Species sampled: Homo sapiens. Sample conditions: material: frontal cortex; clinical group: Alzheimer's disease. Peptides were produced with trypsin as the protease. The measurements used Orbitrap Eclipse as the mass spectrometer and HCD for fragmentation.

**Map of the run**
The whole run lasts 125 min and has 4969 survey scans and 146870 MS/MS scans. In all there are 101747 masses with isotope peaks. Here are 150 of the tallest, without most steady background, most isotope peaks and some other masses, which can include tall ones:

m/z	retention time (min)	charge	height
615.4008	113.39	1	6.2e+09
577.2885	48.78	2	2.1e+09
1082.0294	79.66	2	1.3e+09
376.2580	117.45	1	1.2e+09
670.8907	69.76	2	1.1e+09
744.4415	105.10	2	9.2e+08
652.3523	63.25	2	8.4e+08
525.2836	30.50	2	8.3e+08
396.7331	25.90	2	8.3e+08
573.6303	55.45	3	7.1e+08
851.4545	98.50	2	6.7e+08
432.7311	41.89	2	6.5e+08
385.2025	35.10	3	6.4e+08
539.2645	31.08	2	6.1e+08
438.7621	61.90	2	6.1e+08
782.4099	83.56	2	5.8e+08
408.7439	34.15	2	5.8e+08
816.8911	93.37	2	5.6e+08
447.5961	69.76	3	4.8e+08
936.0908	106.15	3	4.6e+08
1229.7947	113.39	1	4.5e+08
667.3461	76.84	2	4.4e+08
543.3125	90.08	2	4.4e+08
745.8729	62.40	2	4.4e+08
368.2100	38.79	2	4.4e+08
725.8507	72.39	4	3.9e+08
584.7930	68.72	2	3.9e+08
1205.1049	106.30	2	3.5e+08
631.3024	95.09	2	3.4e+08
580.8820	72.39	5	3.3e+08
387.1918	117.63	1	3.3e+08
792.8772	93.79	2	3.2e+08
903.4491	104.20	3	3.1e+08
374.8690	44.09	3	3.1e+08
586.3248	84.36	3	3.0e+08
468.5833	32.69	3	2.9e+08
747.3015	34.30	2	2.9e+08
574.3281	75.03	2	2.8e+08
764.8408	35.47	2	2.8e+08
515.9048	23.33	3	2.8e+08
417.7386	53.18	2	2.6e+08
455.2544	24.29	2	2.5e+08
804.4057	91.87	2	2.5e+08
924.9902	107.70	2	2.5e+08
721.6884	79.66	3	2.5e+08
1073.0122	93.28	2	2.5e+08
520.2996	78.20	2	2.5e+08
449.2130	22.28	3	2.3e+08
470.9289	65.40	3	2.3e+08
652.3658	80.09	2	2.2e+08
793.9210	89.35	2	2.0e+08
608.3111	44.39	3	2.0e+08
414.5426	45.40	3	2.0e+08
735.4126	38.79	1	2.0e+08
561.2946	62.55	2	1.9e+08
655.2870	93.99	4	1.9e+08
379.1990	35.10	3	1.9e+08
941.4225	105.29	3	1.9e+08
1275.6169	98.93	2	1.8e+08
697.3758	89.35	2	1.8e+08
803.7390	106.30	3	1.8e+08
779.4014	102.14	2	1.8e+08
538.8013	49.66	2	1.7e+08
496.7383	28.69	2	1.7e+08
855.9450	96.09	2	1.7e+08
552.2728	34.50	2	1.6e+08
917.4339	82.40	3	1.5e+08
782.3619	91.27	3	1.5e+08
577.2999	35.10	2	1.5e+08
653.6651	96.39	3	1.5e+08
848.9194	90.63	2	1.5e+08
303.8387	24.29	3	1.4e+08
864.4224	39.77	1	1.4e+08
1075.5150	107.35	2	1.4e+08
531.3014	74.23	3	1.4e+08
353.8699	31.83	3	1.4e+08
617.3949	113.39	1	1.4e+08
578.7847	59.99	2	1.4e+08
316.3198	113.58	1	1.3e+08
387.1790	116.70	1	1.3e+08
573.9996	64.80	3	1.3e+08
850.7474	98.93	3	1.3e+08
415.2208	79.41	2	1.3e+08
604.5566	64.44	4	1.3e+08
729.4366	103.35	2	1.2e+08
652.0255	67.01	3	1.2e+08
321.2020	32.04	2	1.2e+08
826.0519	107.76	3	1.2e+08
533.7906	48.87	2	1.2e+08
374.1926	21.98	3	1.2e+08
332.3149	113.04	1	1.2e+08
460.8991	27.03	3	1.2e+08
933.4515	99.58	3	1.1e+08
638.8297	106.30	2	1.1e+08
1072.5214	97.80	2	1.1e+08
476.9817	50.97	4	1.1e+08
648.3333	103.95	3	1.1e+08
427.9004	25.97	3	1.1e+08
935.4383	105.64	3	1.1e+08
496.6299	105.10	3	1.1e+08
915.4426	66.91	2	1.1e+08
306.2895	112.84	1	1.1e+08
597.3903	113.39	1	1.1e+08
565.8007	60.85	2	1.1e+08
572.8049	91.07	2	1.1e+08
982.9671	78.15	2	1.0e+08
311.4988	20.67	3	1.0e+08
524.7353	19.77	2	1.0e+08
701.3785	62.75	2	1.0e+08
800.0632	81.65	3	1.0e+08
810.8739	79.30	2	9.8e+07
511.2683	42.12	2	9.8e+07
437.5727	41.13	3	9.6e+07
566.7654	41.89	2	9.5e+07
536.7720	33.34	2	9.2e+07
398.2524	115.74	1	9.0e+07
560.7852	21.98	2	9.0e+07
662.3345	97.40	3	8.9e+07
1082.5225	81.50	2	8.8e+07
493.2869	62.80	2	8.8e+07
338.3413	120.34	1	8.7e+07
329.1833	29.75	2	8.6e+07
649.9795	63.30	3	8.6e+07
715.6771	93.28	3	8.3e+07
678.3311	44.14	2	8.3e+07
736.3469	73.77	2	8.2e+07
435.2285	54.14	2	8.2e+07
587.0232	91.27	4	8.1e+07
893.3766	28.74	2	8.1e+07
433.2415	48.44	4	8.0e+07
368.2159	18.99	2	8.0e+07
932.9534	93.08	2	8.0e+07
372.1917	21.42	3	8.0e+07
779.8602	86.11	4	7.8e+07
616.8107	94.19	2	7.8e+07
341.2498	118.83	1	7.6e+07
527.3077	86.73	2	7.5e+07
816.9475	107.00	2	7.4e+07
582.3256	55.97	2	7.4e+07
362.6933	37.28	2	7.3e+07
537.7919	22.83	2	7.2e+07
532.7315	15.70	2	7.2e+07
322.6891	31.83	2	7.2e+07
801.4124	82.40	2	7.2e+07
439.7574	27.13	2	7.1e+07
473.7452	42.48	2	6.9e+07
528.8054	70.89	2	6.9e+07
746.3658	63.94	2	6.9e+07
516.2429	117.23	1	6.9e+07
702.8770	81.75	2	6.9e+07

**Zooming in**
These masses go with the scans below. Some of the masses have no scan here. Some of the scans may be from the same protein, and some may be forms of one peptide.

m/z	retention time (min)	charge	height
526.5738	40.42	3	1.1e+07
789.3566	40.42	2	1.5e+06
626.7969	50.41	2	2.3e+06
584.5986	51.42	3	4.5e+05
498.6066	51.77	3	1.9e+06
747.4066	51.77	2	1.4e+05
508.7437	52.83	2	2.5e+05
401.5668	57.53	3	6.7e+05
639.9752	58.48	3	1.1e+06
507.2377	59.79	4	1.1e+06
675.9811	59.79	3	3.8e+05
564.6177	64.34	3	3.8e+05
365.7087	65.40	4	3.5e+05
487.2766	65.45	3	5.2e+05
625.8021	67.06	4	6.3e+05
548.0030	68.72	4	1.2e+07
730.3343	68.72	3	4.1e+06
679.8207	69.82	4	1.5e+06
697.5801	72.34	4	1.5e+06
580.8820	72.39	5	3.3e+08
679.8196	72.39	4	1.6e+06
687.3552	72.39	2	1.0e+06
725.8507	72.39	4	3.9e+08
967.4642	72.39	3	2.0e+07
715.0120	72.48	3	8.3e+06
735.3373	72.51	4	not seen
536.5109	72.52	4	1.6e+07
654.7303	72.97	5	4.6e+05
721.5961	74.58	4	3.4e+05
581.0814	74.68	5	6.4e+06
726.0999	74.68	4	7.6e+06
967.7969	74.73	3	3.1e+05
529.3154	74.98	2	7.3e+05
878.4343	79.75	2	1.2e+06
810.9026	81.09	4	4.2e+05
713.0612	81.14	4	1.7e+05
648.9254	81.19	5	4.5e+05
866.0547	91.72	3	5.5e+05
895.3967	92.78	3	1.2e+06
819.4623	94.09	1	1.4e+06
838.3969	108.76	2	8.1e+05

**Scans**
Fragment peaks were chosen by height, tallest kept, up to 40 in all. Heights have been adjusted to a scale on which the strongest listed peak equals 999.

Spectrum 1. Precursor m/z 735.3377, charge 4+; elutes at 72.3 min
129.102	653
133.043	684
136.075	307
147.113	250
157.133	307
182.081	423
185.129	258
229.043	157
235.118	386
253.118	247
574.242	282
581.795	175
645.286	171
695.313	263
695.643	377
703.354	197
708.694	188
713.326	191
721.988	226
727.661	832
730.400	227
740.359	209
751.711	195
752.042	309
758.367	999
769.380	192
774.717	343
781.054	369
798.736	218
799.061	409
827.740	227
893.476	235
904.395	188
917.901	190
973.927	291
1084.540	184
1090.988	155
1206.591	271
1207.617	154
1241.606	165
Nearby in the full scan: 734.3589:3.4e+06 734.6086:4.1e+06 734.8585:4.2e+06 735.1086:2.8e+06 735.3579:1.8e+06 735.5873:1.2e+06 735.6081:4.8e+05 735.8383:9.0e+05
Interpretation: LATDKNDPHLC(cam)DFIETHYLNEQVK plus a calcium ion in place of two protons (+37.947 Da), site not determined 40%
From: Ferritin heavy chain (FTH1, P02794), if the peptide is right
Peak annotations: {"129.10": "y1-H2O", "133.04": "immonium C(cam)", "136.08": "immonium Y", "147.11": "y1", "157.13": "a2", "185.13": "b2", "695.31": "y16+++", "695.64": "y16+++ isotope", "727.66": "y17+++", "730.40": "y6", "740.36": "b7-H2O", "758.37": "b7", "893.48": "y7", "904.40": "b15++", "973.93": "y15++", "1090.99": "y17++"}

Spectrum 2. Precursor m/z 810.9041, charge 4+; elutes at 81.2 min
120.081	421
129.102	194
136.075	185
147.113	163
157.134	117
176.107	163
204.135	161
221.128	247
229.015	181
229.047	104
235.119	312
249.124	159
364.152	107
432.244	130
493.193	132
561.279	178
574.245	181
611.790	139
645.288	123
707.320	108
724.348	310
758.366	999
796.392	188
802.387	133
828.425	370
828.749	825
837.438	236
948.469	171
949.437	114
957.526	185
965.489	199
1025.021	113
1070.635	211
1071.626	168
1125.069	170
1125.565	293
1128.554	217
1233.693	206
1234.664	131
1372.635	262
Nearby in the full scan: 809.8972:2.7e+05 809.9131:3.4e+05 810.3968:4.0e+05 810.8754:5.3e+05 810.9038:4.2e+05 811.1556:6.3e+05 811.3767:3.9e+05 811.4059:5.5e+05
Interpretation: LATDKNDPHLC(cam)DFIETHYLNEQVK(fo)AIK 35%
From: Ferritin heavy chain (FTH1, P02794), if the peptide is right
Peak annotations: {"120.08": "immonium F", "129.10": "y1-H2O", "136.08": "immonium Y", "147.11": "y1", "157.13": "a2", "724.35": "b18+++", "758.37": "b7", "828.43": "y20+++", "957.53": "y8", "1070.64": "y9", "1125.07": "y18++", "1125.57": "y18++ isotope", "1233.69": "y10"}

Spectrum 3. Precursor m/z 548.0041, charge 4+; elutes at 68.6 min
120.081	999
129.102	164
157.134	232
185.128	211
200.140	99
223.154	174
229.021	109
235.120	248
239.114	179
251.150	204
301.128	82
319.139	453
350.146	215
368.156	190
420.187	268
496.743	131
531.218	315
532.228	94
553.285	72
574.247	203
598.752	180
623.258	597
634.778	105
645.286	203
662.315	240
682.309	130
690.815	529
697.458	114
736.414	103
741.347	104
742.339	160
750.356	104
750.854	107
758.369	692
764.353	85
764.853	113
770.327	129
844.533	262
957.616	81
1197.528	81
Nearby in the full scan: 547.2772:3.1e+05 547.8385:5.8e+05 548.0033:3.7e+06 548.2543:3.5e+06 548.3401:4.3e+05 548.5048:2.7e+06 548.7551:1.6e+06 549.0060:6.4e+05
Interpretation: LATDKNDPHLC(cam)DFIETHY 90%
From: Ferritin heavy chain (FTH1, P02794)
Peak annotations: {"120.08": "immonium F", "157.13": "a2", "185.13": "b2", "223.15": "int(HL-CO)", "235.12": "int(PH)", "239.11": "int(TH)", "251.15": "int(HL)", "301.13": "y2-H2O", "319.14": "y2", "350.15": "int(DPH)", "368.16": "int(ETH)", "420.19": "y3", "496.74": "b9++", "531.22": "y4-H2O", "553.29": "b10++", "623.26": "int(PHLC(cam)D)", "662.32": "y5", "690.82": "b12++", "741.35": "b7-NH3", "758.37": "b7", "764.35": "b13++", "764.85": "b13++ isotope", "770.33": "int(PHLC(cam)DF)", "1197.53": "y9"}

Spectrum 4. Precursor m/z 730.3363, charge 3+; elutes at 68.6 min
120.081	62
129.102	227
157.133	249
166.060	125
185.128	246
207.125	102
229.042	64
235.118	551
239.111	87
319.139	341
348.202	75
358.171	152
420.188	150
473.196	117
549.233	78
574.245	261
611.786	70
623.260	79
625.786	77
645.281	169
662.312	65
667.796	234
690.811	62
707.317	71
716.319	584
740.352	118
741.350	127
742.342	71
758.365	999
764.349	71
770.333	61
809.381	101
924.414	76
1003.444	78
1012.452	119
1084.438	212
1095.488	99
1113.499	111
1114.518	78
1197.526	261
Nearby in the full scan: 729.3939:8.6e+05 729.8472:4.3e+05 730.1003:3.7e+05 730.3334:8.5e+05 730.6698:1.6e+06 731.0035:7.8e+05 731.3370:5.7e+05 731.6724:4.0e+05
The same neutral mass as scan 3, in a different charge state and at about the same time. Shared peaks include that scan's b2, b7, b12++, b13++, y2, y3, y5 and y9.
Interpretation: LATDKNDPHLC(cam)DFIETHY 99%
From: Ferritin heavy chain (FTH1, P02794)
Peak annotations: {"120.08": "immonium F", "157.13": "a2", "185.13": "b2", "207.13": "int(PH-CO)", "235.12": "int(PH)", "239.11": "int(TH)", "319.14": "y2", "348.20": "int(PHL)", "358.17": "int(DKN)", "420.19": "y3", "473.20": "int(DKND)", "549.23": "y4", "623.26": "int(PHLC(cam)D)", "662.31": "y5", "667.80": "y10++", "690.81": "b12++", "707.32": "y11-H2O++", "716.32": "y11++", "740.35": "b7-H2O", "741.35": "b7-NH3", "758.37": "b7", "764.35": "b13++", "770.33": "int(PHLC(cam)DF)", "809.38": "y6", "924.41": "y7", "1084.44": "y8", "1197.53": "y9"}

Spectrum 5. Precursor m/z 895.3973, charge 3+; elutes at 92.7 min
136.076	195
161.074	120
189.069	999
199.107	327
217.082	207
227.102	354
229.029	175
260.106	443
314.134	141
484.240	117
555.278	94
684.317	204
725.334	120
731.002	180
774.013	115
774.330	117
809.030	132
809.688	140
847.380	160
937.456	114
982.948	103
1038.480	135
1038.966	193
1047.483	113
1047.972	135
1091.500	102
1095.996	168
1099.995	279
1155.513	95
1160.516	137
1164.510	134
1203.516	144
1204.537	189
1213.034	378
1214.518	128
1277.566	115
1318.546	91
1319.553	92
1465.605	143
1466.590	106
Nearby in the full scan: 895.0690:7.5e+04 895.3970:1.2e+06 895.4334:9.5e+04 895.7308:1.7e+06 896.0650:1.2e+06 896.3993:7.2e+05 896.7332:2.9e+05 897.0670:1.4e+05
Interpretation: MGAPESGLAEYLFDKHTLGDSDN(deam)ES 80%
From: Ferritin heavy chain (FTH1, P02794), if the peptide is right
Peak annotations: {"136.08": "immonium Y", "161.07": "a2", "189.07": "b2", "199.11": "int(PE-CO)", "217.08": "y2-H2O", "227.10": "int(PE)", "260.11": "b3", "314.13": "int(PES)", "484.24": "int(PESGL)", "555.28": "int(PESGLA)", "725.33": "b8-H2O", "809.03": "y22+++", "1100.00": "y20++", "1155.51": "y21-H2O++", "1164.51": "y21++", "1203.52": "y11", "1213.03": "y22++", "1318.55": "y12", "1319.55": "y12 isotope", "1465.61": "y13"}

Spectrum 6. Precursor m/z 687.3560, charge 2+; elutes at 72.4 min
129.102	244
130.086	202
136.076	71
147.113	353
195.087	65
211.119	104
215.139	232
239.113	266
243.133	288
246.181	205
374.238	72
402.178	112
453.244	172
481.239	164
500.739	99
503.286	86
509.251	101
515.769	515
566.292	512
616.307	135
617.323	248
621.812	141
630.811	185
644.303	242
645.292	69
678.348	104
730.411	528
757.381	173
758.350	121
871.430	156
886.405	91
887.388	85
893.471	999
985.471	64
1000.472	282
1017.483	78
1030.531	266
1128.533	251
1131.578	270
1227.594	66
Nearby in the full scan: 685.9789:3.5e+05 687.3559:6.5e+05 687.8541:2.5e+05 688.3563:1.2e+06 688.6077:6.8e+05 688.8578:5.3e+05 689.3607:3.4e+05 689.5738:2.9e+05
Interpretation: IETHYLNEQVK 99%
From: Ferritin heavy chain (FTH1, P02794)
Peak annotations: {"129.10": "y1-H2O", "130.09": "y1-NH3", "136.08": "immonium Y", "147.11": "y1", "211.12": "int(TH-CO)", "215.14": "a2", "239.11": "int(TH)", "243.13": "b2", "246.18": "y2", "374.24": "y3", "402.18": "int(THY)", "453.24": "a4", "481.24": "b4", "500.74": "b8++", "503.29": "y4", "515.77": "y8++", "566.29": "y9++", "616.31": "a5", "617.32": "y5", "621.81": "y10-H2O++", "630.81": "y10++", "644.30": "b5", "678.35": "parent-H2O++", "730.41": "y6", "757.38": "b6", "871.43": "b7", "893.47": "y7", "1000.47": "b8", "1030.53": "y8", "1128.53": "b9", "1131.58": "y9", "1227.59": "b10"}

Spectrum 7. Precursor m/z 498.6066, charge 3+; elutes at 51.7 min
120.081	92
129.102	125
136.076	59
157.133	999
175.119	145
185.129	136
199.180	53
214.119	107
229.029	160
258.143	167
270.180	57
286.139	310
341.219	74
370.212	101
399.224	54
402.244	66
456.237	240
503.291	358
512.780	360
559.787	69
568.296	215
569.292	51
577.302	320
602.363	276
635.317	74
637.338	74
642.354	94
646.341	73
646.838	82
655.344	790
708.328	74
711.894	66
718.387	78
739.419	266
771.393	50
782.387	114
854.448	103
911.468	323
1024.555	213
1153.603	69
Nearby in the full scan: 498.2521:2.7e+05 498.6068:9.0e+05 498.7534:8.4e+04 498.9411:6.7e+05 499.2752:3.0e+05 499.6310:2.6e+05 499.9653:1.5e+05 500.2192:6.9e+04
Interpretation: AIK(fo)ELGDHVTNLR 90%
From: Ferritin heavy chain (FTH1, P02794)
Peak annotations: {"157.13": "a2", "175.12": "y1", "185.13": "b2", "258.14": "int(K(fo)E-CO)", "270.18": "int(IK(fo))", "286.14": "int(K(fo)E)", "341.22": "b3", "370.21": "y6++", "399.22": "int(IK(fo)E)", "402.24": "y3", "456.24": "y8++", "503.29": "y4", "512.78": "y9++", "568.30": "y10-H2O++", "577.30": "y10++", "602.36": "y5", "646.34": "y11-H2O++", "646.84": "y11-NH3++", "655.34": "y11++", "711.89": "y12++", "739.42": "y6", "854.45": "y7", "911.47": "y8", "1024.56": "y9", "1153.60": "y10"}

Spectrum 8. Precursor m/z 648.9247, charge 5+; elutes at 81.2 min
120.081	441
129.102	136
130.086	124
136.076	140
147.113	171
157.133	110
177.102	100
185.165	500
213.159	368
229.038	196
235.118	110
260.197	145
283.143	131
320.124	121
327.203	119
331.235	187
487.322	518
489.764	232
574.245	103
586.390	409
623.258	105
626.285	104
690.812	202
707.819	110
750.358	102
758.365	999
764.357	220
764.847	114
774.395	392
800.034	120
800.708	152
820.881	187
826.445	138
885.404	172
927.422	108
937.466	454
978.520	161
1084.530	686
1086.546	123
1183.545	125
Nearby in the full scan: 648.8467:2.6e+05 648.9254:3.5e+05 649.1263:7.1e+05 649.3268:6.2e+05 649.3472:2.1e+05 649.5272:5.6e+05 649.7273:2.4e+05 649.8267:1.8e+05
Interpretation: LATDKNDPHLC(cam)DFIETHYLNEQVK(fo)AIK 40%
From: Ferritin heavy chain (FTH1, P02794), if the peptide is right
Peak annotations: {"120.08": "immonium F", "129.10": "y1-H2O", "130.09": "y1-NH3", "136.08": "immonium Y", "147.11": "y1", "157.13": "a2", "235.12": "int(PH)", "260.20": "y2", "327.20": "int(VK(fo)A)", "331.24": "y3", "487.32": "y4", "586.39": "y5", "623.26": "int(PHLC(cam)D)", "690.81": "b12++", "758.37": "b7", "764.36": "b13++", "800.03": "b20+++", "820.88": "b14++", "885.40": "b15++", "927.42": "b16-NH3++"}

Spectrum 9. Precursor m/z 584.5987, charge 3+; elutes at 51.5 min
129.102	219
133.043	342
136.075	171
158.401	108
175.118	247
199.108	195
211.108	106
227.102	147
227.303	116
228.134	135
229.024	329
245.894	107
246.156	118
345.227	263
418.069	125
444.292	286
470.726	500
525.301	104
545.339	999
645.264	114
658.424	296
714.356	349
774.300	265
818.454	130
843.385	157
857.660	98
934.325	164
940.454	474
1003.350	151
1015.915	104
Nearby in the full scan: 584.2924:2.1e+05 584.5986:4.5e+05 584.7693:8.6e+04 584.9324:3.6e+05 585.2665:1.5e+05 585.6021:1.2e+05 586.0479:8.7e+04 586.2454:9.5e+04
Interpretation: GDHTYAEC(cam)C(cam)LTVVAR 99%
From: Membrane-associated phosphatidylinositol transfer protein 1 (PITPNM1, O00562)
Peak annotations: {"133.04": "immonium C(cam)", "136.08": "immonium Y", "175.12": "y1", "246.16": "y2", "345.23": "y3", "444.29": "y4", "545.34": "y5", "645.26": "b6", "658.42": "y6", "774.30": "b7", "818.45": "y7"}

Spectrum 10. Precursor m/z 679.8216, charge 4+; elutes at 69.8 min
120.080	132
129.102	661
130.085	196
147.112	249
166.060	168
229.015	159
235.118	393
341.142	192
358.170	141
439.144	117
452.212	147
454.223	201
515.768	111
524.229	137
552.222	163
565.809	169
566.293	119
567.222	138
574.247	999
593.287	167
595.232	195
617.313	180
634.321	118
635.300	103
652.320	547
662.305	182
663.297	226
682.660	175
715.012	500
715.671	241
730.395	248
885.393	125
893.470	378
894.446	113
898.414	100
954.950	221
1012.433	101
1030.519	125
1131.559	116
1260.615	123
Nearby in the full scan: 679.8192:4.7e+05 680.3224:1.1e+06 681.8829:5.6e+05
Compared with scan 6, the neutral mass is about 1342.56 Da heavier. Shared peaks include that scan's y1, y5, y6, y7, y8, y8++, y9 and y9++.
Interpretation: TDKNDPHLC(cam)DFIETHYLNEQVK 90%
From: Ferritin heavy chain (FTH1, P02794)
Peak annotations: {"120.08": "immonium F", "129.10": "y1-H2O", "130.09": "y1-NH3", "147.11": "y1", "235.12": "int(PH)", "358.17": "int(DKN)", "452.21": "b8-H2O++", "515.77": "y8++", "566.29": "y9++", "574.25": "b5", "617.31": "y5", "682.66": "y16+++", "715.01": "y17+++", "730.40": "y6", "893.47": "y7", "898.41": "y14++", "954.95": "y15++", "1030.52": "y8", "1131.56": "y9", "1260.62": "y10"}

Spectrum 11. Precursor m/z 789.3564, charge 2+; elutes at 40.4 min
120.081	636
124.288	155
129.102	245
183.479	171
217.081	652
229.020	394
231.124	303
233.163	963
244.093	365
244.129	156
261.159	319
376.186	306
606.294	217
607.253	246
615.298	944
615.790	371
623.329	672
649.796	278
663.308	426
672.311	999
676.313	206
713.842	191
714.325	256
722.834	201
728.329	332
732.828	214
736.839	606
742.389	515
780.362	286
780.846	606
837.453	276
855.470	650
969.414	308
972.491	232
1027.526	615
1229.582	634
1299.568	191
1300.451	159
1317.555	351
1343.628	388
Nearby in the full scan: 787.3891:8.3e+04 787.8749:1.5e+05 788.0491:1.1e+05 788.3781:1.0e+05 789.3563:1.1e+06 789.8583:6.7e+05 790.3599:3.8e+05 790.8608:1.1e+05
Interpretation: LFDKHTLGDSDNES 99%
From: Ferritin heavy chain (FTH1, P02794)
Peak annotations: {"120.08": "immonium F", "217.08": "y2-H2O", "233.16": "a2", "244.09": "int(NE)", "244.13": "int(DK)", "261.16": "b2", "376.19": "b3", "606.29": "b11-H2O++", "615.30": "b11++", "623.33": "b5-H2O", "663.31": "b12-H2O++", "672.31": "b12++", "728.33": "b13-NH3++", "732.83": "y13++", "736.84": "b13++", "742.39": "b6", "780.36": "parent-H2O++", "780.85": "parent-NH3++", "837.45": "b7-H2O", "855.47": "b7", "1027.53": "b9", "1229.58": "b11", "1299.57": "y12-H2O", "1317.56": "y12", "1343.63": "b12"}

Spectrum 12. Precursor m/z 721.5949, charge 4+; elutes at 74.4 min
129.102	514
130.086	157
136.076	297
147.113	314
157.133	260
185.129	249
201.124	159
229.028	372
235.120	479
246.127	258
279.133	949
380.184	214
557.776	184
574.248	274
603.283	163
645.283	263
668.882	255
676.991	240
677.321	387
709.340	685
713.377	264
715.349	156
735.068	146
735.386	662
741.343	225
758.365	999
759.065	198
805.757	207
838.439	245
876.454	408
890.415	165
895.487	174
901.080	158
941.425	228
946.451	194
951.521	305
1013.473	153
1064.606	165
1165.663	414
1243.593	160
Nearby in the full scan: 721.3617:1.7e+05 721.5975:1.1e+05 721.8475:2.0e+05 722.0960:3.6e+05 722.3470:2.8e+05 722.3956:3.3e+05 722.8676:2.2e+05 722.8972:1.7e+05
Interpretation: LATDKNDPHLC(cam)DFIETHYLN(-nh3)EQVK 25%; or LATDKNDPHLC(cam)DFIETHYLNEQ(-nh3)VK 10%
The peaks do not settle the modification site.
From: Ferritin heavy chain (FTH1, P02794), if the peptide is right
Peak annotations under the best match: {"129.10": "y1-H2O", "130.09": "y1-NH3", "136.08": "immonium Y", "147.11": "y1", "157.13": "a2", "185.13": "b2", "557.78": "y9++", "676.99": "y16+++", "677.32": "y16+++ isotope", "709.34": "y17+++", "713.38": "y6", "741.34": "b7-NH3", "758.37": "b7", "876.45": "y7", "946.45": "y15++", "1243.59": "y10"}

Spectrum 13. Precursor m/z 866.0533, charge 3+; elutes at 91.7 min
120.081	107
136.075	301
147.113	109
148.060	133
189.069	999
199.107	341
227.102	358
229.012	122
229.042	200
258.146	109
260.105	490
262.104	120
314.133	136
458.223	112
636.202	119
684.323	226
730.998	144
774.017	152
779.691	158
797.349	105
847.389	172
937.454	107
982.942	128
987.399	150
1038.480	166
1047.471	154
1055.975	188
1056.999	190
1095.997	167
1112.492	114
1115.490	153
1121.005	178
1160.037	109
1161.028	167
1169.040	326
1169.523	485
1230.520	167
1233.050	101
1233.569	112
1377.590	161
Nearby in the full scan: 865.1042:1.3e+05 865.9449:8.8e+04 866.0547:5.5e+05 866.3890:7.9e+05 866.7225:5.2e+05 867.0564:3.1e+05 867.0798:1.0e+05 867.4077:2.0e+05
Interpretation: MGAPESGLAEYLFDKHTLGDSDNE 90%
From: Ferritin heavy chain (FTH1, P02794)
Peak annotations: {"120.08": "immonium F", "136.08": "immonium Y", "148.06": "y1", "189.07": "b2", "199.11": "int(PE-CO)", "227.10": "int(PE)", "258.15": "int(SGL)", "260.11": "b3", "262.10": "y2", "314.13": "int(PES)", "636.20": "y6", "779.69": "y21+++", "987.40": "y9", "1047.47": "y19-NH3++", "1055.98": "y19++", "1115.49": "y10", "1160.04": "y21-H2O++", "1169.04": "y21++", "1230.52": "y11", "1233.05": "y23++", "1377.59": "y12"}

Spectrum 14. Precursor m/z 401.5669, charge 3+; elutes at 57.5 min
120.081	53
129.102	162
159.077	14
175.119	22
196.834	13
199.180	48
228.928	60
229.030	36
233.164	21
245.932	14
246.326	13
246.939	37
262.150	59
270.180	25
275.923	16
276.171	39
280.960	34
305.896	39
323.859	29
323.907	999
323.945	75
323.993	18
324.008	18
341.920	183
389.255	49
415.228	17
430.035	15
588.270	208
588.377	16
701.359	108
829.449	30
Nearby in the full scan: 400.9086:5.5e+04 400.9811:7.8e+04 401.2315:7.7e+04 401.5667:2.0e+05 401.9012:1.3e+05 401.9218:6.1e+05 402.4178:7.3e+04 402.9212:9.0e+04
Interpretation: IIFKLPNDSR 99%
From: FAS-associated factor 2 (FAF2, Q96CS3)
Peak annotations: {"120.08": "immonium F", "175.12": "y1", "199.18": "a2", "262.15": "y2", "389.26": "int(IFK)", "415.23": "y7++", "588.27": "y5", "701.36": "y6", "829.45": "y7"}

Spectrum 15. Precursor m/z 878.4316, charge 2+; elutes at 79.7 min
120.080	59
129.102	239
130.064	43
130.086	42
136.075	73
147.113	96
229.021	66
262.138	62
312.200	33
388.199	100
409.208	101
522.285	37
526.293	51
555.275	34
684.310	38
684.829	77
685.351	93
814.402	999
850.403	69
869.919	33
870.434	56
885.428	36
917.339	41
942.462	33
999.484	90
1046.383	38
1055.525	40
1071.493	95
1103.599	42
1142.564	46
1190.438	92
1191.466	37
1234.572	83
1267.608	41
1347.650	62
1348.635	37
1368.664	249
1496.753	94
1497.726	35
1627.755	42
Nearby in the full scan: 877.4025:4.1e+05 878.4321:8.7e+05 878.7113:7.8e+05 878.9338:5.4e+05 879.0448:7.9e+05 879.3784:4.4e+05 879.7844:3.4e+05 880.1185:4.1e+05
Interpretation: KMGAPESGLAEYLFDK 99%
From: Ferritin heavy chain (FTH1, P02794)
Peak annotations: {"120.08": "immonium F", "129.10": "y1-H2O", "130.09": "y1-NH3", "136.08": "immonium Y", "147.11": "y1", "262.14": "y2", "388.20": "b4", "409.21": "y3", "522.29": "y4", "555.28": "int(PESGLA)", "684.31": "b7-NH3", "684.83": "y12++", "685.35": "y5", "814.40": "y6", "869.92": "parent-NH3++", "885.43": "y7", "942.46": "b10", "1055.53": "y9", "1071.49": "b11", "1142.56": "y10", "1234.57": "b12", "1347.65": "b13", "1368.66": "y12", "1627.76": "y15"}

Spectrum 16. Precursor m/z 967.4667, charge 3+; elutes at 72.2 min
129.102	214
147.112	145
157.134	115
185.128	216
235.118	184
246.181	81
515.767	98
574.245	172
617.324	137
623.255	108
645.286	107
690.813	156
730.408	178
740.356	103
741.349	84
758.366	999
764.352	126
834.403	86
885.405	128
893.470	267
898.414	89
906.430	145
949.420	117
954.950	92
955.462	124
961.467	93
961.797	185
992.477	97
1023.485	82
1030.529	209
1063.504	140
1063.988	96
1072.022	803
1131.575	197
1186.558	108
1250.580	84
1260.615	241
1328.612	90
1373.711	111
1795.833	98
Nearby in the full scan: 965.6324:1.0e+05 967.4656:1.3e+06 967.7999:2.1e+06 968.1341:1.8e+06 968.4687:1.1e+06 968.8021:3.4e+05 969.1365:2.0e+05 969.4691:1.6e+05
Against scan 10, this peptide measures about 184.12 Da heavier. The peaks in common include that scan's y6, y7, y8, y8++, y9, y10, y14++ and y15++. Shifted by that mass: that scan's b5 to 758.37 (b7 here).
Interpretation: LATDKNDPHLC(cam)DFIETHYLNEQVK 99%
From: Ferritin heavy chain (FTH1, P02794)
Peak annotations: {"129.10": "y1-H2O", "147.11": "y1", "157.13": "a2", "185.13": "b2", "235.12": "int(PH)", "246.18": "y2", "515.77": "y8++", "617.32": "y5", "623.26": "int(PHLC(cam)D)", "690.81": "b12++", "730.41": "y6", "740.36": "b7-H2O", "741.35": "b7-NH3", "758.37": "b7", "764.35": "b13++", "885.41": "b15++", "893.47": "y7", "898.41": "y14++", "954.95": "y15++", "961.47": "parent-H2O+++", "961.80": "parent-NH3+++", "992.48": "b9", "1023.49": "y16++", "1030.53": "y8", "1063.50": "y17-NH3++", "1072.02": "y17++", "1131.58": "y9", "1186.56": "y19++", "1250.58": "y20++", "1260.62": "y10", "1373.71": "y11", "1795.83": "y14"}

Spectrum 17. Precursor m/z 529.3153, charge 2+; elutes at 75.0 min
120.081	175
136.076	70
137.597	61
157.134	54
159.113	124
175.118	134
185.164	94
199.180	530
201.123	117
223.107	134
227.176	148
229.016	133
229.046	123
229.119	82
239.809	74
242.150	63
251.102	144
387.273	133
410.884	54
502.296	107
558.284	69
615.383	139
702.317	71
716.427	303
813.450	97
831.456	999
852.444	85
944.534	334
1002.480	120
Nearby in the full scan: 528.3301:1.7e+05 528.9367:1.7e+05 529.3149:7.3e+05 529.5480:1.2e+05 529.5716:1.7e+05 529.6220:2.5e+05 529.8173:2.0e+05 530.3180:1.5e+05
Interpretation: ILDTIDIVR 99%
From: Membrane-associated phosphatidylinositol transfer protein 1 (PITPNM1, O00562)
Peak annotations: {"175.12": "y1", "199.18": "a2", "201.12": "int(LD-CO)", "227.18": "b2", "229.12": "int(LD)", "387.27": "y3", "502.30": "y4", "615.38": "y5", "716.43": "y6", "813.45": "y7-H2O", "831.46": "y7", "944.53": "y8"}

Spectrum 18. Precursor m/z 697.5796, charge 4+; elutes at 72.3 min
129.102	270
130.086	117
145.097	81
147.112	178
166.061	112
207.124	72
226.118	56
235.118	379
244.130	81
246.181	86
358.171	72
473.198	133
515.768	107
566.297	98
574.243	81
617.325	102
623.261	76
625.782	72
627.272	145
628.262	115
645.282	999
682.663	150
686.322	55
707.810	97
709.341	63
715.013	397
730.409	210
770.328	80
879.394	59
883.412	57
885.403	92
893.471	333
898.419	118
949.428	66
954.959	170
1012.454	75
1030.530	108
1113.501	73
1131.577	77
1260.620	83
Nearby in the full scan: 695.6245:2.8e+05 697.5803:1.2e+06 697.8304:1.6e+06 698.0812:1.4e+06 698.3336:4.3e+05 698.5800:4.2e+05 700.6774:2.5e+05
Against scan 10, this peptide measures about 71.03 Da heavier. The peaks in common include scan 10's y8++, y9, y9++, y10, y14++, y15++, y16+++ and y17+++. Shifted by that mass: that scan's b5 to 645.28 (b6 here).
Interpretation: ATDKNDPHLC(cam)DFIETHYLNEQVK 99%
From: Ferritin heavy chain (FTH1, P02794)
Peak annotations: {"129.10": "y1-H2O", "130.09": "y1-NH3", "145.10": "a2", "147.11": "y1", "207.12": "int(PH-CO)", "235.12": "int(PH)", "244.13": "int(DK)", "246.18": "y2", "358.17": "int(DKN)", "473.20": "int(DKND)", "515.77": "y8++", "566.30": "y9++", "617.33": "y5", "623.26": "int(PHLC(cam)D)", "627.27": "b6-H2O", "628.26": "b6-NH3", "645.28": "b6", "682.66": "y16+++", "707.81": "b12++", "715.01": "y17+++", "730.41": "y6", "770.33": "int(PHLC(cam)DF)", "879.39": "b8", "893.47": "y7", "898.42": "y14++", "954.96": "y15++", "1030.53": "y8", "1131.58": "y9", "1260.62": "y10"}

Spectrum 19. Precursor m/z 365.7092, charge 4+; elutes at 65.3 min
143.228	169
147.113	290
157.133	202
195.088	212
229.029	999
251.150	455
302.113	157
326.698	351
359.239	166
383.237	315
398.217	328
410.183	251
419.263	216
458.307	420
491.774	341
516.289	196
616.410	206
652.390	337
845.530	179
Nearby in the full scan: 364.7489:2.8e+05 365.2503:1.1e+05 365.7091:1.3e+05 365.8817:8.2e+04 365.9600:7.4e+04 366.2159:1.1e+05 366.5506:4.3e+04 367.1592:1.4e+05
Interpretation: IHFPEALGHVALR 99%
From: Membrane-associated phosphatidylinositol transfer protein 1 (PITPNM1, O00562)
Peak annotations: {"195.09": "int(GH)", "251.15": "b2", "326.70": "y6++", "359.24": "y3", "383.24": "y7++", "398.22": "b3", "458.31": "y4", "652.39": "y6"}

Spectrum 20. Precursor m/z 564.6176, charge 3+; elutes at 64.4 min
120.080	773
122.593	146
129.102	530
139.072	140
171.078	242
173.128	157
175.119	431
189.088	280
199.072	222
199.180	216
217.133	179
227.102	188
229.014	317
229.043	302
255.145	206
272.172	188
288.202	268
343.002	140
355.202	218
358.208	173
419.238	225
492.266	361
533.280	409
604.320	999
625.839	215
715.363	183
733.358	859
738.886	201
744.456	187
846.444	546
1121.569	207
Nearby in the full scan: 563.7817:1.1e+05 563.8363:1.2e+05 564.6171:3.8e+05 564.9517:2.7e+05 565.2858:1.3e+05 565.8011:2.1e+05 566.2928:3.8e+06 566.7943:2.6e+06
Interpretation: ESPEKFQIEANFPR 99%
From: FAS-associated factor 2 (FAF2, Q96CS3)
Peak annotations: {"120.08": "immonium F", "175.12": "y1", "189.09": "a2", "199.07": "b2-H2O", "227.10": "int(PE)", "255.15": "y2-NH3", "272.17": "y2", "419.24": "y3", "533.28": "y4", "604.32": "y5", "733.36": "y6", "846.44": "y7", "1121.57": "y9"}

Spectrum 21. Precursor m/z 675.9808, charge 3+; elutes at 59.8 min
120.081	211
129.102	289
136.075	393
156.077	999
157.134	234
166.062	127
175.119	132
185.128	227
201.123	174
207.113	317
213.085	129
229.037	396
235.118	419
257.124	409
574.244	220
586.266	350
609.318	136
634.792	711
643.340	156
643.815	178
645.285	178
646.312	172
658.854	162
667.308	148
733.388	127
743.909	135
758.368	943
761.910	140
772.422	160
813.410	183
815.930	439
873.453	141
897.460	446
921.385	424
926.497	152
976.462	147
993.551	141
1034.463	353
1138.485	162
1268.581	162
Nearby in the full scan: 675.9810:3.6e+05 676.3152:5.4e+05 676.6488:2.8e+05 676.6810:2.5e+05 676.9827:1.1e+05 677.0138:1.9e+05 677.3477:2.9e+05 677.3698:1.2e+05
Against scan 4, the neutral mass is about 163.07 Da lighter. Recurring here: that scan's b2 and b7. Shifted by that mass: scan 4's y2 to 156.08 (y1 here), y3 to 257.12 (y2 here), y6 to 646.31 (y5 here), y8 to 921.39 (y7 here), y9 to 1034.46 (y8 here).
Interpretation: LATDKNDPHLC(cam)DFIETH 99%
From: Ferritin heavy chain (FTH1, P02794)
Peak annotations: {"120.08": "immonium F", "156.08": "y1", "157.13": "a2", "185.13": "b2", "213.09": "int(DP)", "235.12": "int(PH)", "257.12": "y2", "586.27": "y9++", "634.79": "y10++", "643.34": "b6", "646.31": "y5", "758.37": "b7", "921.39": "y7", "1034.46": "y8", "1268.58": "y10"}

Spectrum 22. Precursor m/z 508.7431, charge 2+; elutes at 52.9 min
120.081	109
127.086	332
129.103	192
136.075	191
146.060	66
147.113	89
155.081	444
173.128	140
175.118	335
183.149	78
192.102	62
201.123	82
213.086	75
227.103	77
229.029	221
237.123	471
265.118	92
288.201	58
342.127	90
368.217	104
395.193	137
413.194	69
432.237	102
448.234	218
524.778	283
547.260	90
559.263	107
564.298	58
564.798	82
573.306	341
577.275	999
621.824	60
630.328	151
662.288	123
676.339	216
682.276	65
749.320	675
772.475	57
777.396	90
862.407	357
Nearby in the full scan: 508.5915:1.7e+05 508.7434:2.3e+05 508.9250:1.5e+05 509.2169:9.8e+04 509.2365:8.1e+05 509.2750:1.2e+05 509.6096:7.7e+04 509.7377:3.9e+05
Interpretation: GPLSDDWAR 99%
From: Membrane-associated phosphatidylinositol transfer protein 1 (PITPNM1, O00562)
Peak annotations: {"127.09": "a2", "155.08": "b2", "175.12": "y1", "432.24": "y3", "547.26": "y4", "662.29": "y5", "749.32": "y6", "862.41": "y7"}

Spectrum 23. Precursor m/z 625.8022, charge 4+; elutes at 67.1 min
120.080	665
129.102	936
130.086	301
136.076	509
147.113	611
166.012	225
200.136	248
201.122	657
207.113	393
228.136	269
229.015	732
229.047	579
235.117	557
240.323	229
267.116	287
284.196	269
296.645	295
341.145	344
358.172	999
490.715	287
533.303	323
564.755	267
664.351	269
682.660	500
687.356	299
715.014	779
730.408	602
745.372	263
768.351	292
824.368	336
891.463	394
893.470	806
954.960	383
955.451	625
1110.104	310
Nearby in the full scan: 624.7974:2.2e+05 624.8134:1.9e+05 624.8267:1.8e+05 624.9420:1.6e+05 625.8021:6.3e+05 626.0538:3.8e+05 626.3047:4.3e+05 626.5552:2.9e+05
Compared with scan 10, this peptide measures about 216.08 Da lighter. Shared peaks include scan 10's y1, y6, y7, y15++, y16+++ and y17+++. Moved by the same mass: that scan's b5 to 358.17 (b3 here).
Interpretation: KNDPHLC(cam)DFIETHYLNEQVK 90%
From: Ferritin heavy chain (FTH1, P02794)
Peak annotations: {"120.08": "immonium F", "129.10": "y1-H2O", "130.09": "y1-NH3", "136.08": "immonium Y", "147.11": "y1", "228.14": "int(LN)", "235.12": "int(PH)", "296.65": "b5++", "341.15": "b3-NH3", "358.17": "b3", "490.72": "b8++", "682.66": "y16+++", "687.36": "y11++", "715.01": "y17+++", "730.41": "y6", "893.47": "y7", "954.96": "y15++"}

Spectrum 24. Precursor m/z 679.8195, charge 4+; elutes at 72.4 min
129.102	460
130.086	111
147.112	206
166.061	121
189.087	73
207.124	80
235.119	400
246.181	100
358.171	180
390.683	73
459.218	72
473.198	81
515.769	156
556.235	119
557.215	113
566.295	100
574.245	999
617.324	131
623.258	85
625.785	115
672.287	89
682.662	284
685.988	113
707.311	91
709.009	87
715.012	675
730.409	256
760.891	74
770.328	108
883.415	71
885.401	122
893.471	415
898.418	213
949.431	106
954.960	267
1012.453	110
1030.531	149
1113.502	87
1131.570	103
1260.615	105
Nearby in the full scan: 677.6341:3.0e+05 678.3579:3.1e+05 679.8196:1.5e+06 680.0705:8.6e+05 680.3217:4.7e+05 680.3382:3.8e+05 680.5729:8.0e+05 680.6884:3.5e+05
Same precursor as scan 10, but 3 min later. Shared peaks include scan 10's y8++, y9, y9++, y10, y14++, y15++, y16+++ and y17+++.
Interpretation: TDKNDPHLC(cam)DFIETHYLNEQVK 99%
From: Ferritin heavy chain (FTH1, P02794)
Peak annotations: {"129.10": "y1-H2O", "130.09": "y1-NH3", "147.11": "y1", "189.09": "a2", "207.12": "int(PH-CO)", "235.12": "int(PH)", "246.18": "y2", "358.17": "int(DKN)", "459.22": "b4", "473.20": "int(DKND)", "515.77": "y8++", "556.24": "b5-H2O", "557.22": "b5-NH3", "566.30": "y9++", "574.25": "b5", "617.32": "y5", "623.26": "int(PHLC(cam)D)", "672.29": "b11++", "682.66": "y16+++", "715.01": "y17+++", "730.41": "y6", "760.89": "y12++", "770.33": "int(PHLC(cam)DF)", "893.47": "y7", "898.42": "y14++", "954.96": "y15++", "1030.53": "y8", "1131.57": "y9", "1260.62": "y10"}

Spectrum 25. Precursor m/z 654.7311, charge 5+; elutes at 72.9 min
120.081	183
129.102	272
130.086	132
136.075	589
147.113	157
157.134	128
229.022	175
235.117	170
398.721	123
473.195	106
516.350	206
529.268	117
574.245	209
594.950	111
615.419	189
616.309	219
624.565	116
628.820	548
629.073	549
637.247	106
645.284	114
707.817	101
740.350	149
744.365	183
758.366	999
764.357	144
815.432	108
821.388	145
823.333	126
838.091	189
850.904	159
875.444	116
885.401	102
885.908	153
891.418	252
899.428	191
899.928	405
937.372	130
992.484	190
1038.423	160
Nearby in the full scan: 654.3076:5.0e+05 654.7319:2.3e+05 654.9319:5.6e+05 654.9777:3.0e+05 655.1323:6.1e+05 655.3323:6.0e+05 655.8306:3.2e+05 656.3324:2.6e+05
Interpretation: LATDKNDPHLC(cam)DFIETHYLNEQVK(cam)AIK 35%
From: Ferritin heavy chain (FTH1, P02794), if the peptide is right
Peak annotations: {"120.08": "immonium F", "129.10": "y1-H2O", "130.09": "y1-NH3", "136.08": "immonium Y", "147.11": "y1", "157.13": "a2", "235.12": "int(PH)", "473.20": "int(DKND)", "516.35": "y4", "615.42": "y5", "740.35": "b7-H2O", "758.37": "b7", "815.43": "y13++", "838.09": "y20+++", "992.48": "b9"}

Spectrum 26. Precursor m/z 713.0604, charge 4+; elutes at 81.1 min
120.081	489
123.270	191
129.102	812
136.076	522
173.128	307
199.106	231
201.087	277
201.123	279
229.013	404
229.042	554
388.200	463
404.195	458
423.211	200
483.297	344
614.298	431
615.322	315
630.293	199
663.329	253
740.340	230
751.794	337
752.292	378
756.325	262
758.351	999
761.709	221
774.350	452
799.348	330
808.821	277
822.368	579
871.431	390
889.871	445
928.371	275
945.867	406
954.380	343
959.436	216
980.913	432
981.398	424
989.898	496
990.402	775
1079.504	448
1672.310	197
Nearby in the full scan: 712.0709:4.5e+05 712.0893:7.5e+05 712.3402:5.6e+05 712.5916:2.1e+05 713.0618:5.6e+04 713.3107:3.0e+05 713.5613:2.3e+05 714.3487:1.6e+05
Interpretation: KMGAPESGLAEYLFDKHTLGDSDNES and a calcium ion in place of two protons (+37.947 Da), position not fixed by the fragments 40%
From: Ferritin heavy chain (FTH1, P02794), if the peptide is right
Peak annotations: {"120.08": "immonium F", "136.08": "immonium Y", "201.09": "int(AE)", "388.20": "b4", "614.30": "b6", "740.34": "b8-H2O", "751.79": "y13++", "752.29": "y13++ isotope", "758.35": "b8", "871.43": "b9", "889.87": "y15++", "945.87": "y16-NH3++", "954.38": "y16++", "980.91": "y17-H2O++", "981.40": "y17-NH3++", "989.90": "y17++", "990.40": "y17++ isotope"}

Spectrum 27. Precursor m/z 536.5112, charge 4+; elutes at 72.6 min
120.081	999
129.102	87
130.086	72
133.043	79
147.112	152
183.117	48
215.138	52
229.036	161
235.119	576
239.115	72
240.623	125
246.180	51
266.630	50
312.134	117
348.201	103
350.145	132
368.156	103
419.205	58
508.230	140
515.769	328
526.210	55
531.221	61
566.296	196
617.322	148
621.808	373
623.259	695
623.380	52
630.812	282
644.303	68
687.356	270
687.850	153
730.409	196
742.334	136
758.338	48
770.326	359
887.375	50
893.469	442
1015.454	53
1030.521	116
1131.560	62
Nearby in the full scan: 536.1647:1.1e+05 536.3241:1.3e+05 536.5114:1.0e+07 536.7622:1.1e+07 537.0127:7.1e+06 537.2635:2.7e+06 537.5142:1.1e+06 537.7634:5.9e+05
Compared with scan 23, this peptide measures about 357.16 Da lighter. Recurring here: scan 23's y1, y6, y7 and y11++. Shifted by that mass, divided by the ion's charge: scan 23's b8++ to 312.13 (b5++ here).
Interpretation: PHLC(cam)DFIETHYLNEQVK 99%
From: Ferritin heavy chain (FTH1, P02794)
Peak annotations: {"120.08": "immonium F", "129.10": "y1-H2O", "130.09": "y1-NH3", "133.04": "immonium C(cam)", "147.11": "y1", "235.12": "b2", "239.12": "int(TH)", "246.18": "y2", "312.13": "b5++", "348.20": "b3", "350.15": "int(ETH-H2O)", "368.16": "int(ETH)", "508.23": "b4", "515.77": "y8++", "526.21": "int(HLC(cam)D)", "531.22": "int(ETHY)", "566.30": "y9++", "617.32": "y5", "621.81": "y10-H2O++", "623.26": "b5", "630.81": "y10++", "687.36": "y11++", "730.41": "y6", "742.33": "a6", "770.33": "b6", "893.47": "y7", "1030.52": "y8"}

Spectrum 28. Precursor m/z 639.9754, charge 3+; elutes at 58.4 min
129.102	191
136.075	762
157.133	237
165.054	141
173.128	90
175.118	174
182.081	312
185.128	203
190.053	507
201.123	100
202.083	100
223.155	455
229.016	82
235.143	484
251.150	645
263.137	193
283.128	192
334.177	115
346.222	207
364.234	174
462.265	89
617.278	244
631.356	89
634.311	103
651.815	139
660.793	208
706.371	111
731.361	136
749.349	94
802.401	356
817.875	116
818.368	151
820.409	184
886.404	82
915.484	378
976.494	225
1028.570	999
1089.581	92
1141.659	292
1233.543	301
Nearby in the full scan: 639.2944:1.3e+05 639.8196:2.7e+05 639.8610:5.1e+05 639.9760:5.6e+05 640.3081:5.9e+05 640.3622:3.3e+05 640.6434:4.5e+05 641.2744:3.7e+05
Interpretation: ALVSNLSPYSHDGDSLSR 90%
From: Membrane-associated phosphatidylinositol transfer protein 1 (PITPNM1, O00562)
Peak annotations: {"136.08": "immonium Y", "157.13": "a2", "175.12": "y1", "185.13": "b2", "462.27": "y4", "617.28": "y11++", "634.31": "y6", "660.79": "y12++", "749.35": "y7", "817.88": "y15++", "886.40": "y8", "1233.54": "y11"}

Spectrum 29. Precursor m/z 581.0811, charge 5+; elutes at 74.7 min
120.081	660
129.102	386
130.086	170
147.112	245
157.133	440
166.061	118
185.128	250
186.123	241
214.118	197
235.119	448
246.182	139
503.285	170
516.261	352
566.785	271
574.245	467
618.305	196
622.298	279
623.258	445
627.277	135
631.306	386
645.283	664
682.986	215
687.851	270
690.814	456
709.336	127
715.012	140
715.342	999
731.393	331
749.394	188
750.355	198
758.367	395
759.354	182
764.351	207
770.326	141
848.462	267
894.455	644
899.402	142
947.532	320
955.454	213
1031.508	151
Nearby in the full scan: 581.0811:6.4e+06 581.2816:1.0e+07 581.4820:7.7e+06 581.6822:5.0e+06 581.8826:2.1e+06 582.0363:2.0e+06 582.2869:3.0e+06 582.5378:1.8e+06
Against scan 16, this peptide measures about 0.99 Da heavier. The peaks in common include that scan's b2, b7, b12++, b13++, y1 and y2. Moved by the same mass, divided by the ion's charge: that scan's y5 to 618.31, y6 to 731.39, y7 to 894.46, y8 to 1031.51, y8++ to 516.26.
Interpretation: LATDKNDPHLC(cam)DFIETHYLN(deam)EQVK 95%
From: Ferritin heavy chain (FTH1, P02794)
Peak annotations: {"120.08": "immonium F", "129.10": "y1-H2O", "130.09": "y1-NH3", "147.11": "y1", "157.13": "a2", "185.13": "b2", "235.12": "int(PH)", "246.18": "y2", "503.29": "y4", "516.26": "y8++", "566.79": "y9++", "618.31": "y5", "622.30": "y10-H2O++", "623.26": "int(PHLC(cam)D)", "631.31": "y10++", "682.99": "y16+++", "687.85": "y11++", "690.81": "b12++", "715.34": "y17+++", "731.39": "y6", "758.37": "b7", "764.35": "b13++", "770.33": "int(PHLC(cam)DF)", "894.46": "y7", "955.45": "y15++", "1031.51": "y8"}

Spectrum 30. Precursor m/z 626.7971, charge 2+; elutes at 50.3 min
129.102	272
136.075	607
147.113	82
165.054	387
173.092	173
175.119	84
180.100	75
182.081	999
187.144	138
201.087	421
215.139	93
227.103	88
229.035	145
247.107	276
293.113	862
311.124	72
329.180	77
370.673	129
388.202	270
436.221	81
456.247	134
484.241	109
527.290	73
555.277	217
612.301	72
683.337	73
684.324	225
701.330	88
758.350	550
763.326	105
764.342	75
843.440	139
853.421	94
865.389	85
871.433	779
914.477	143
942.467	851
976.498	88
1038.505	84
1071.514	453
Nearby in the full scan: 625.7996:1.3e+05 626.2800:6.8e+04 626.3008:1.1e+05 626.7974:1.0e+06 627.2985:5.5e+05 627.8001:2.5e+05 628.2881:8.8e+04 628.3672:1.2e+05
Compared with scan 15, this peptide measures about 503.27 Da lighter. Recurring here: that scan's b4, b10 and b11. Moved by the same mass: that scan's y5 to 182.08 (y1 here), y12 to 865.39 (y8 here).
Interpretation: KMGAPESGLAEY 99%
From: Ferritin heavy chain (FTH1, P02794)
Peak annotations: {"136.08": "immonium Y", "173.09": "int(AE-CO)", "182.08": "y1", "201.09": "int(AE)", "227.10": "int(PE)", "293.11": "y2-H2O", "311.12": "y2", "329.18": "int(SGLA)", "370.67": "b8-H2O++", "388.20": "b4", "436.22": "b9++", "484.24": "int(PESGL)", "555.28": "int(PESGLA)", "701.33": "b7", "758.35": "b8", "843.44": "a9", "853.42": "b9-H2O", "865.39": "y8", "871.43": "b9", "914.48": "a10", "942.47": "b10", "1071.51": "b11"}

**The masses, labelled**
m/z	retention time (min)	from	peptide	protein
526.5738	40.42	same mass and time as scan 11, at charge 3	LFDKHTLGDSDNES	FTH1
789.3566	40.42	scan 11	LFDKHTLGDSDNES	FTH1
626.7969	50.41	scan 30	KMGAPESGLAEY	FTH1
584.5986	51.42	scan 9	GDHTYAEC(cam)C(cam)LTVVAR	PITPNM1
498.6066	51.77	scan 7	AIK(fo)ELGDHVTNLR	FTH1
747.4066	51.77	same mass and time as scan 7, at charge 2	AIK(fo)ELGDHVTNLR	FTH1
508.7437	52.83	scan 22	GPLSDDWAR	PITPNM1
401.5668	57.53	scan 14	IIFKLPNDSR	FAF2
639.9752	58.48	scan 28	ALVSNLSPYSHDGDSLSR	PITPNM1
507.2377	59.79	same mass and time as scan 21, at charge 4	LATDKNDPHLC(cam)DFIETH	FTH1
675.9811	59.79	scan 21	LATDKNDPHLC(cam)DFIETH	FTH1
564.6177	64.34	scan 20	ESPEKFQIEANFPR	FAF2
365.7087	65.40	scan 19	IHFPEALGHVALR	PITPNM1
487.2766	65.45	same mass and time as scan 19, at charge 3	IHFPEALGHVALR	PITPNM1
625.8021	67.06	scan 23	KNDPHLC(cam)DFIETHYLNEQVK	FTH1
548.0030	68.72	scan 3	LATDKNDPHLC(cam)DFIETHY	FTH1
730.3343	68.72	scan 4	LATDKNDPHLC(cam)DFIETHY	FTH1
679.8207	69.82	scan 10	TDKNDPHLC(cam)DFIETHYLNEQVK	FTH1
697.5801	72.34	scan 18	ATDKNDPHLC(cam)DFIETHYLNEQVK	FTH1
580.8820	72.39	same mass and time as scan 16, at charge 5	LATDKNDPHLC(cam)DFIETHYLNEQVK	FTH1
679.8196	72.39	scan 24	TDKNDPHLC(cam)DFIETHYLNEQVK	FTH1
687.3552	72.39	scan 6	IETHYLNEQVK	FTH1
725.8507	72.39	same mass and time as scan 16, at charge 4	LATDKNDPHLC(cam)DFIETHYLNEQVK	FTH1
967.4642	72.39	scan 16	LATDKNDPHLC(cam)DFIETHYLNEQVK	FTH1
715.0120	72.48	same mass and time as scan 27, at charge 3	PHLC(cam)DFIETHYLNEQVK	FTH1
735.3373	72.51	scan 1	LATDKNDPHLC(cam)DFIETHYLNEQVK, carrying a calcium ion in place of two protons (+37.947 Da) at an undetermined site (only a guess)	FTH1, if the peptide is right
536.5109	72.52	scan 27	PHLC(cam)DFIETHYLNEQVK	FTH1
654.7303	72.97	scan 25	LATDKNDPHLC(cam)DFIETHYLNEQVK(cam)AIK (only a guess)	FTH1, if the peptide is right
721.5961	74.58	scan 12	LATDKNDPHLC(cam)DFIETHYLN(-nh3)EQVK (only a guess)	FTH1, if the peptide is right
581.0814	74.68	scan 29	LATDKNDPHLC(cam)DFIETHYLN(deam)EQVK	FTH1
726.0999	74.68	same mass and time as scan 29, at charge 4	LATDKNDPHLC(cam)DFIETHYLN(deam)EQVK	FTH1
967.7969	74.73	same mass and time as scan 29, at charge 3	LATDKNDPHLC(cam)DFIETHYLN(deam)EQVK	FTH1
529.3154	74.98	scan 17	ILDTIDIVR	PITPNM1
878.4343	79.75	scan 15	KMGAPESGLAEYLFDK	FTH1
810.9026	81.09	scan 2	LATDKNDPHLC(cam)DFIETHYLNEQVK(fo)AIK (only a guess)	FTH1, if the peptide is right
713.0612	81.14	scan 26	KMGAPESGLAEYLFDKHTLGDSDNES, carrying a calcium ion in place of two protons (+37.947 Da) at an undetermined site (only a guess)	FTH1, if the peptide is right
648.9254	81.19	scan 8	LATDKNDPHLC(cam)DFIETHYLNEQVK(fo)AIK (only a guess)	FTH1, if the peptide is right
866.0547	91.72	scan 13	MGAPESGLAEYLFDKHTLGDSDNE	FTH1
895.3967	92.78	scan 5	MGAPESGLAEYLFDKHTLGDSDN(deam)ES (uncertain)	FTH1, if the peptide is right
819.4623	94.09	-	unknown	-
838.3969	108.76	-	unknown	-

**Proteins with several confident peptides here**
- Scans 3, 4, 6, 7, 10, 11, 13, 15, 16, 18, 21, 23, 24, 27, 29 and 30: 13 peptides of Ferritin heavy chain (FTH1, P02794). These scans cover residues 121-183 of its 183 residues. Scans 1, 2, 5, 8, 12, 25 and 26 may belong here too.
- Scans 9, 17, 19, 22 and 28: 5 peptides of Membrane-associated phosphatidylinositol transfer protein 1 (PITPNM1, O00562). These scans cover residues 137-145, 170-178, 466-478, 491-508 and 1004-1018 of its 1244 residues.
- Scans 14 and 20: 2 peptides of FAS-associated factor 2 (FAF2, Q96CS3). These scans cover residues 364-373 and 396-409 of its 445 residues.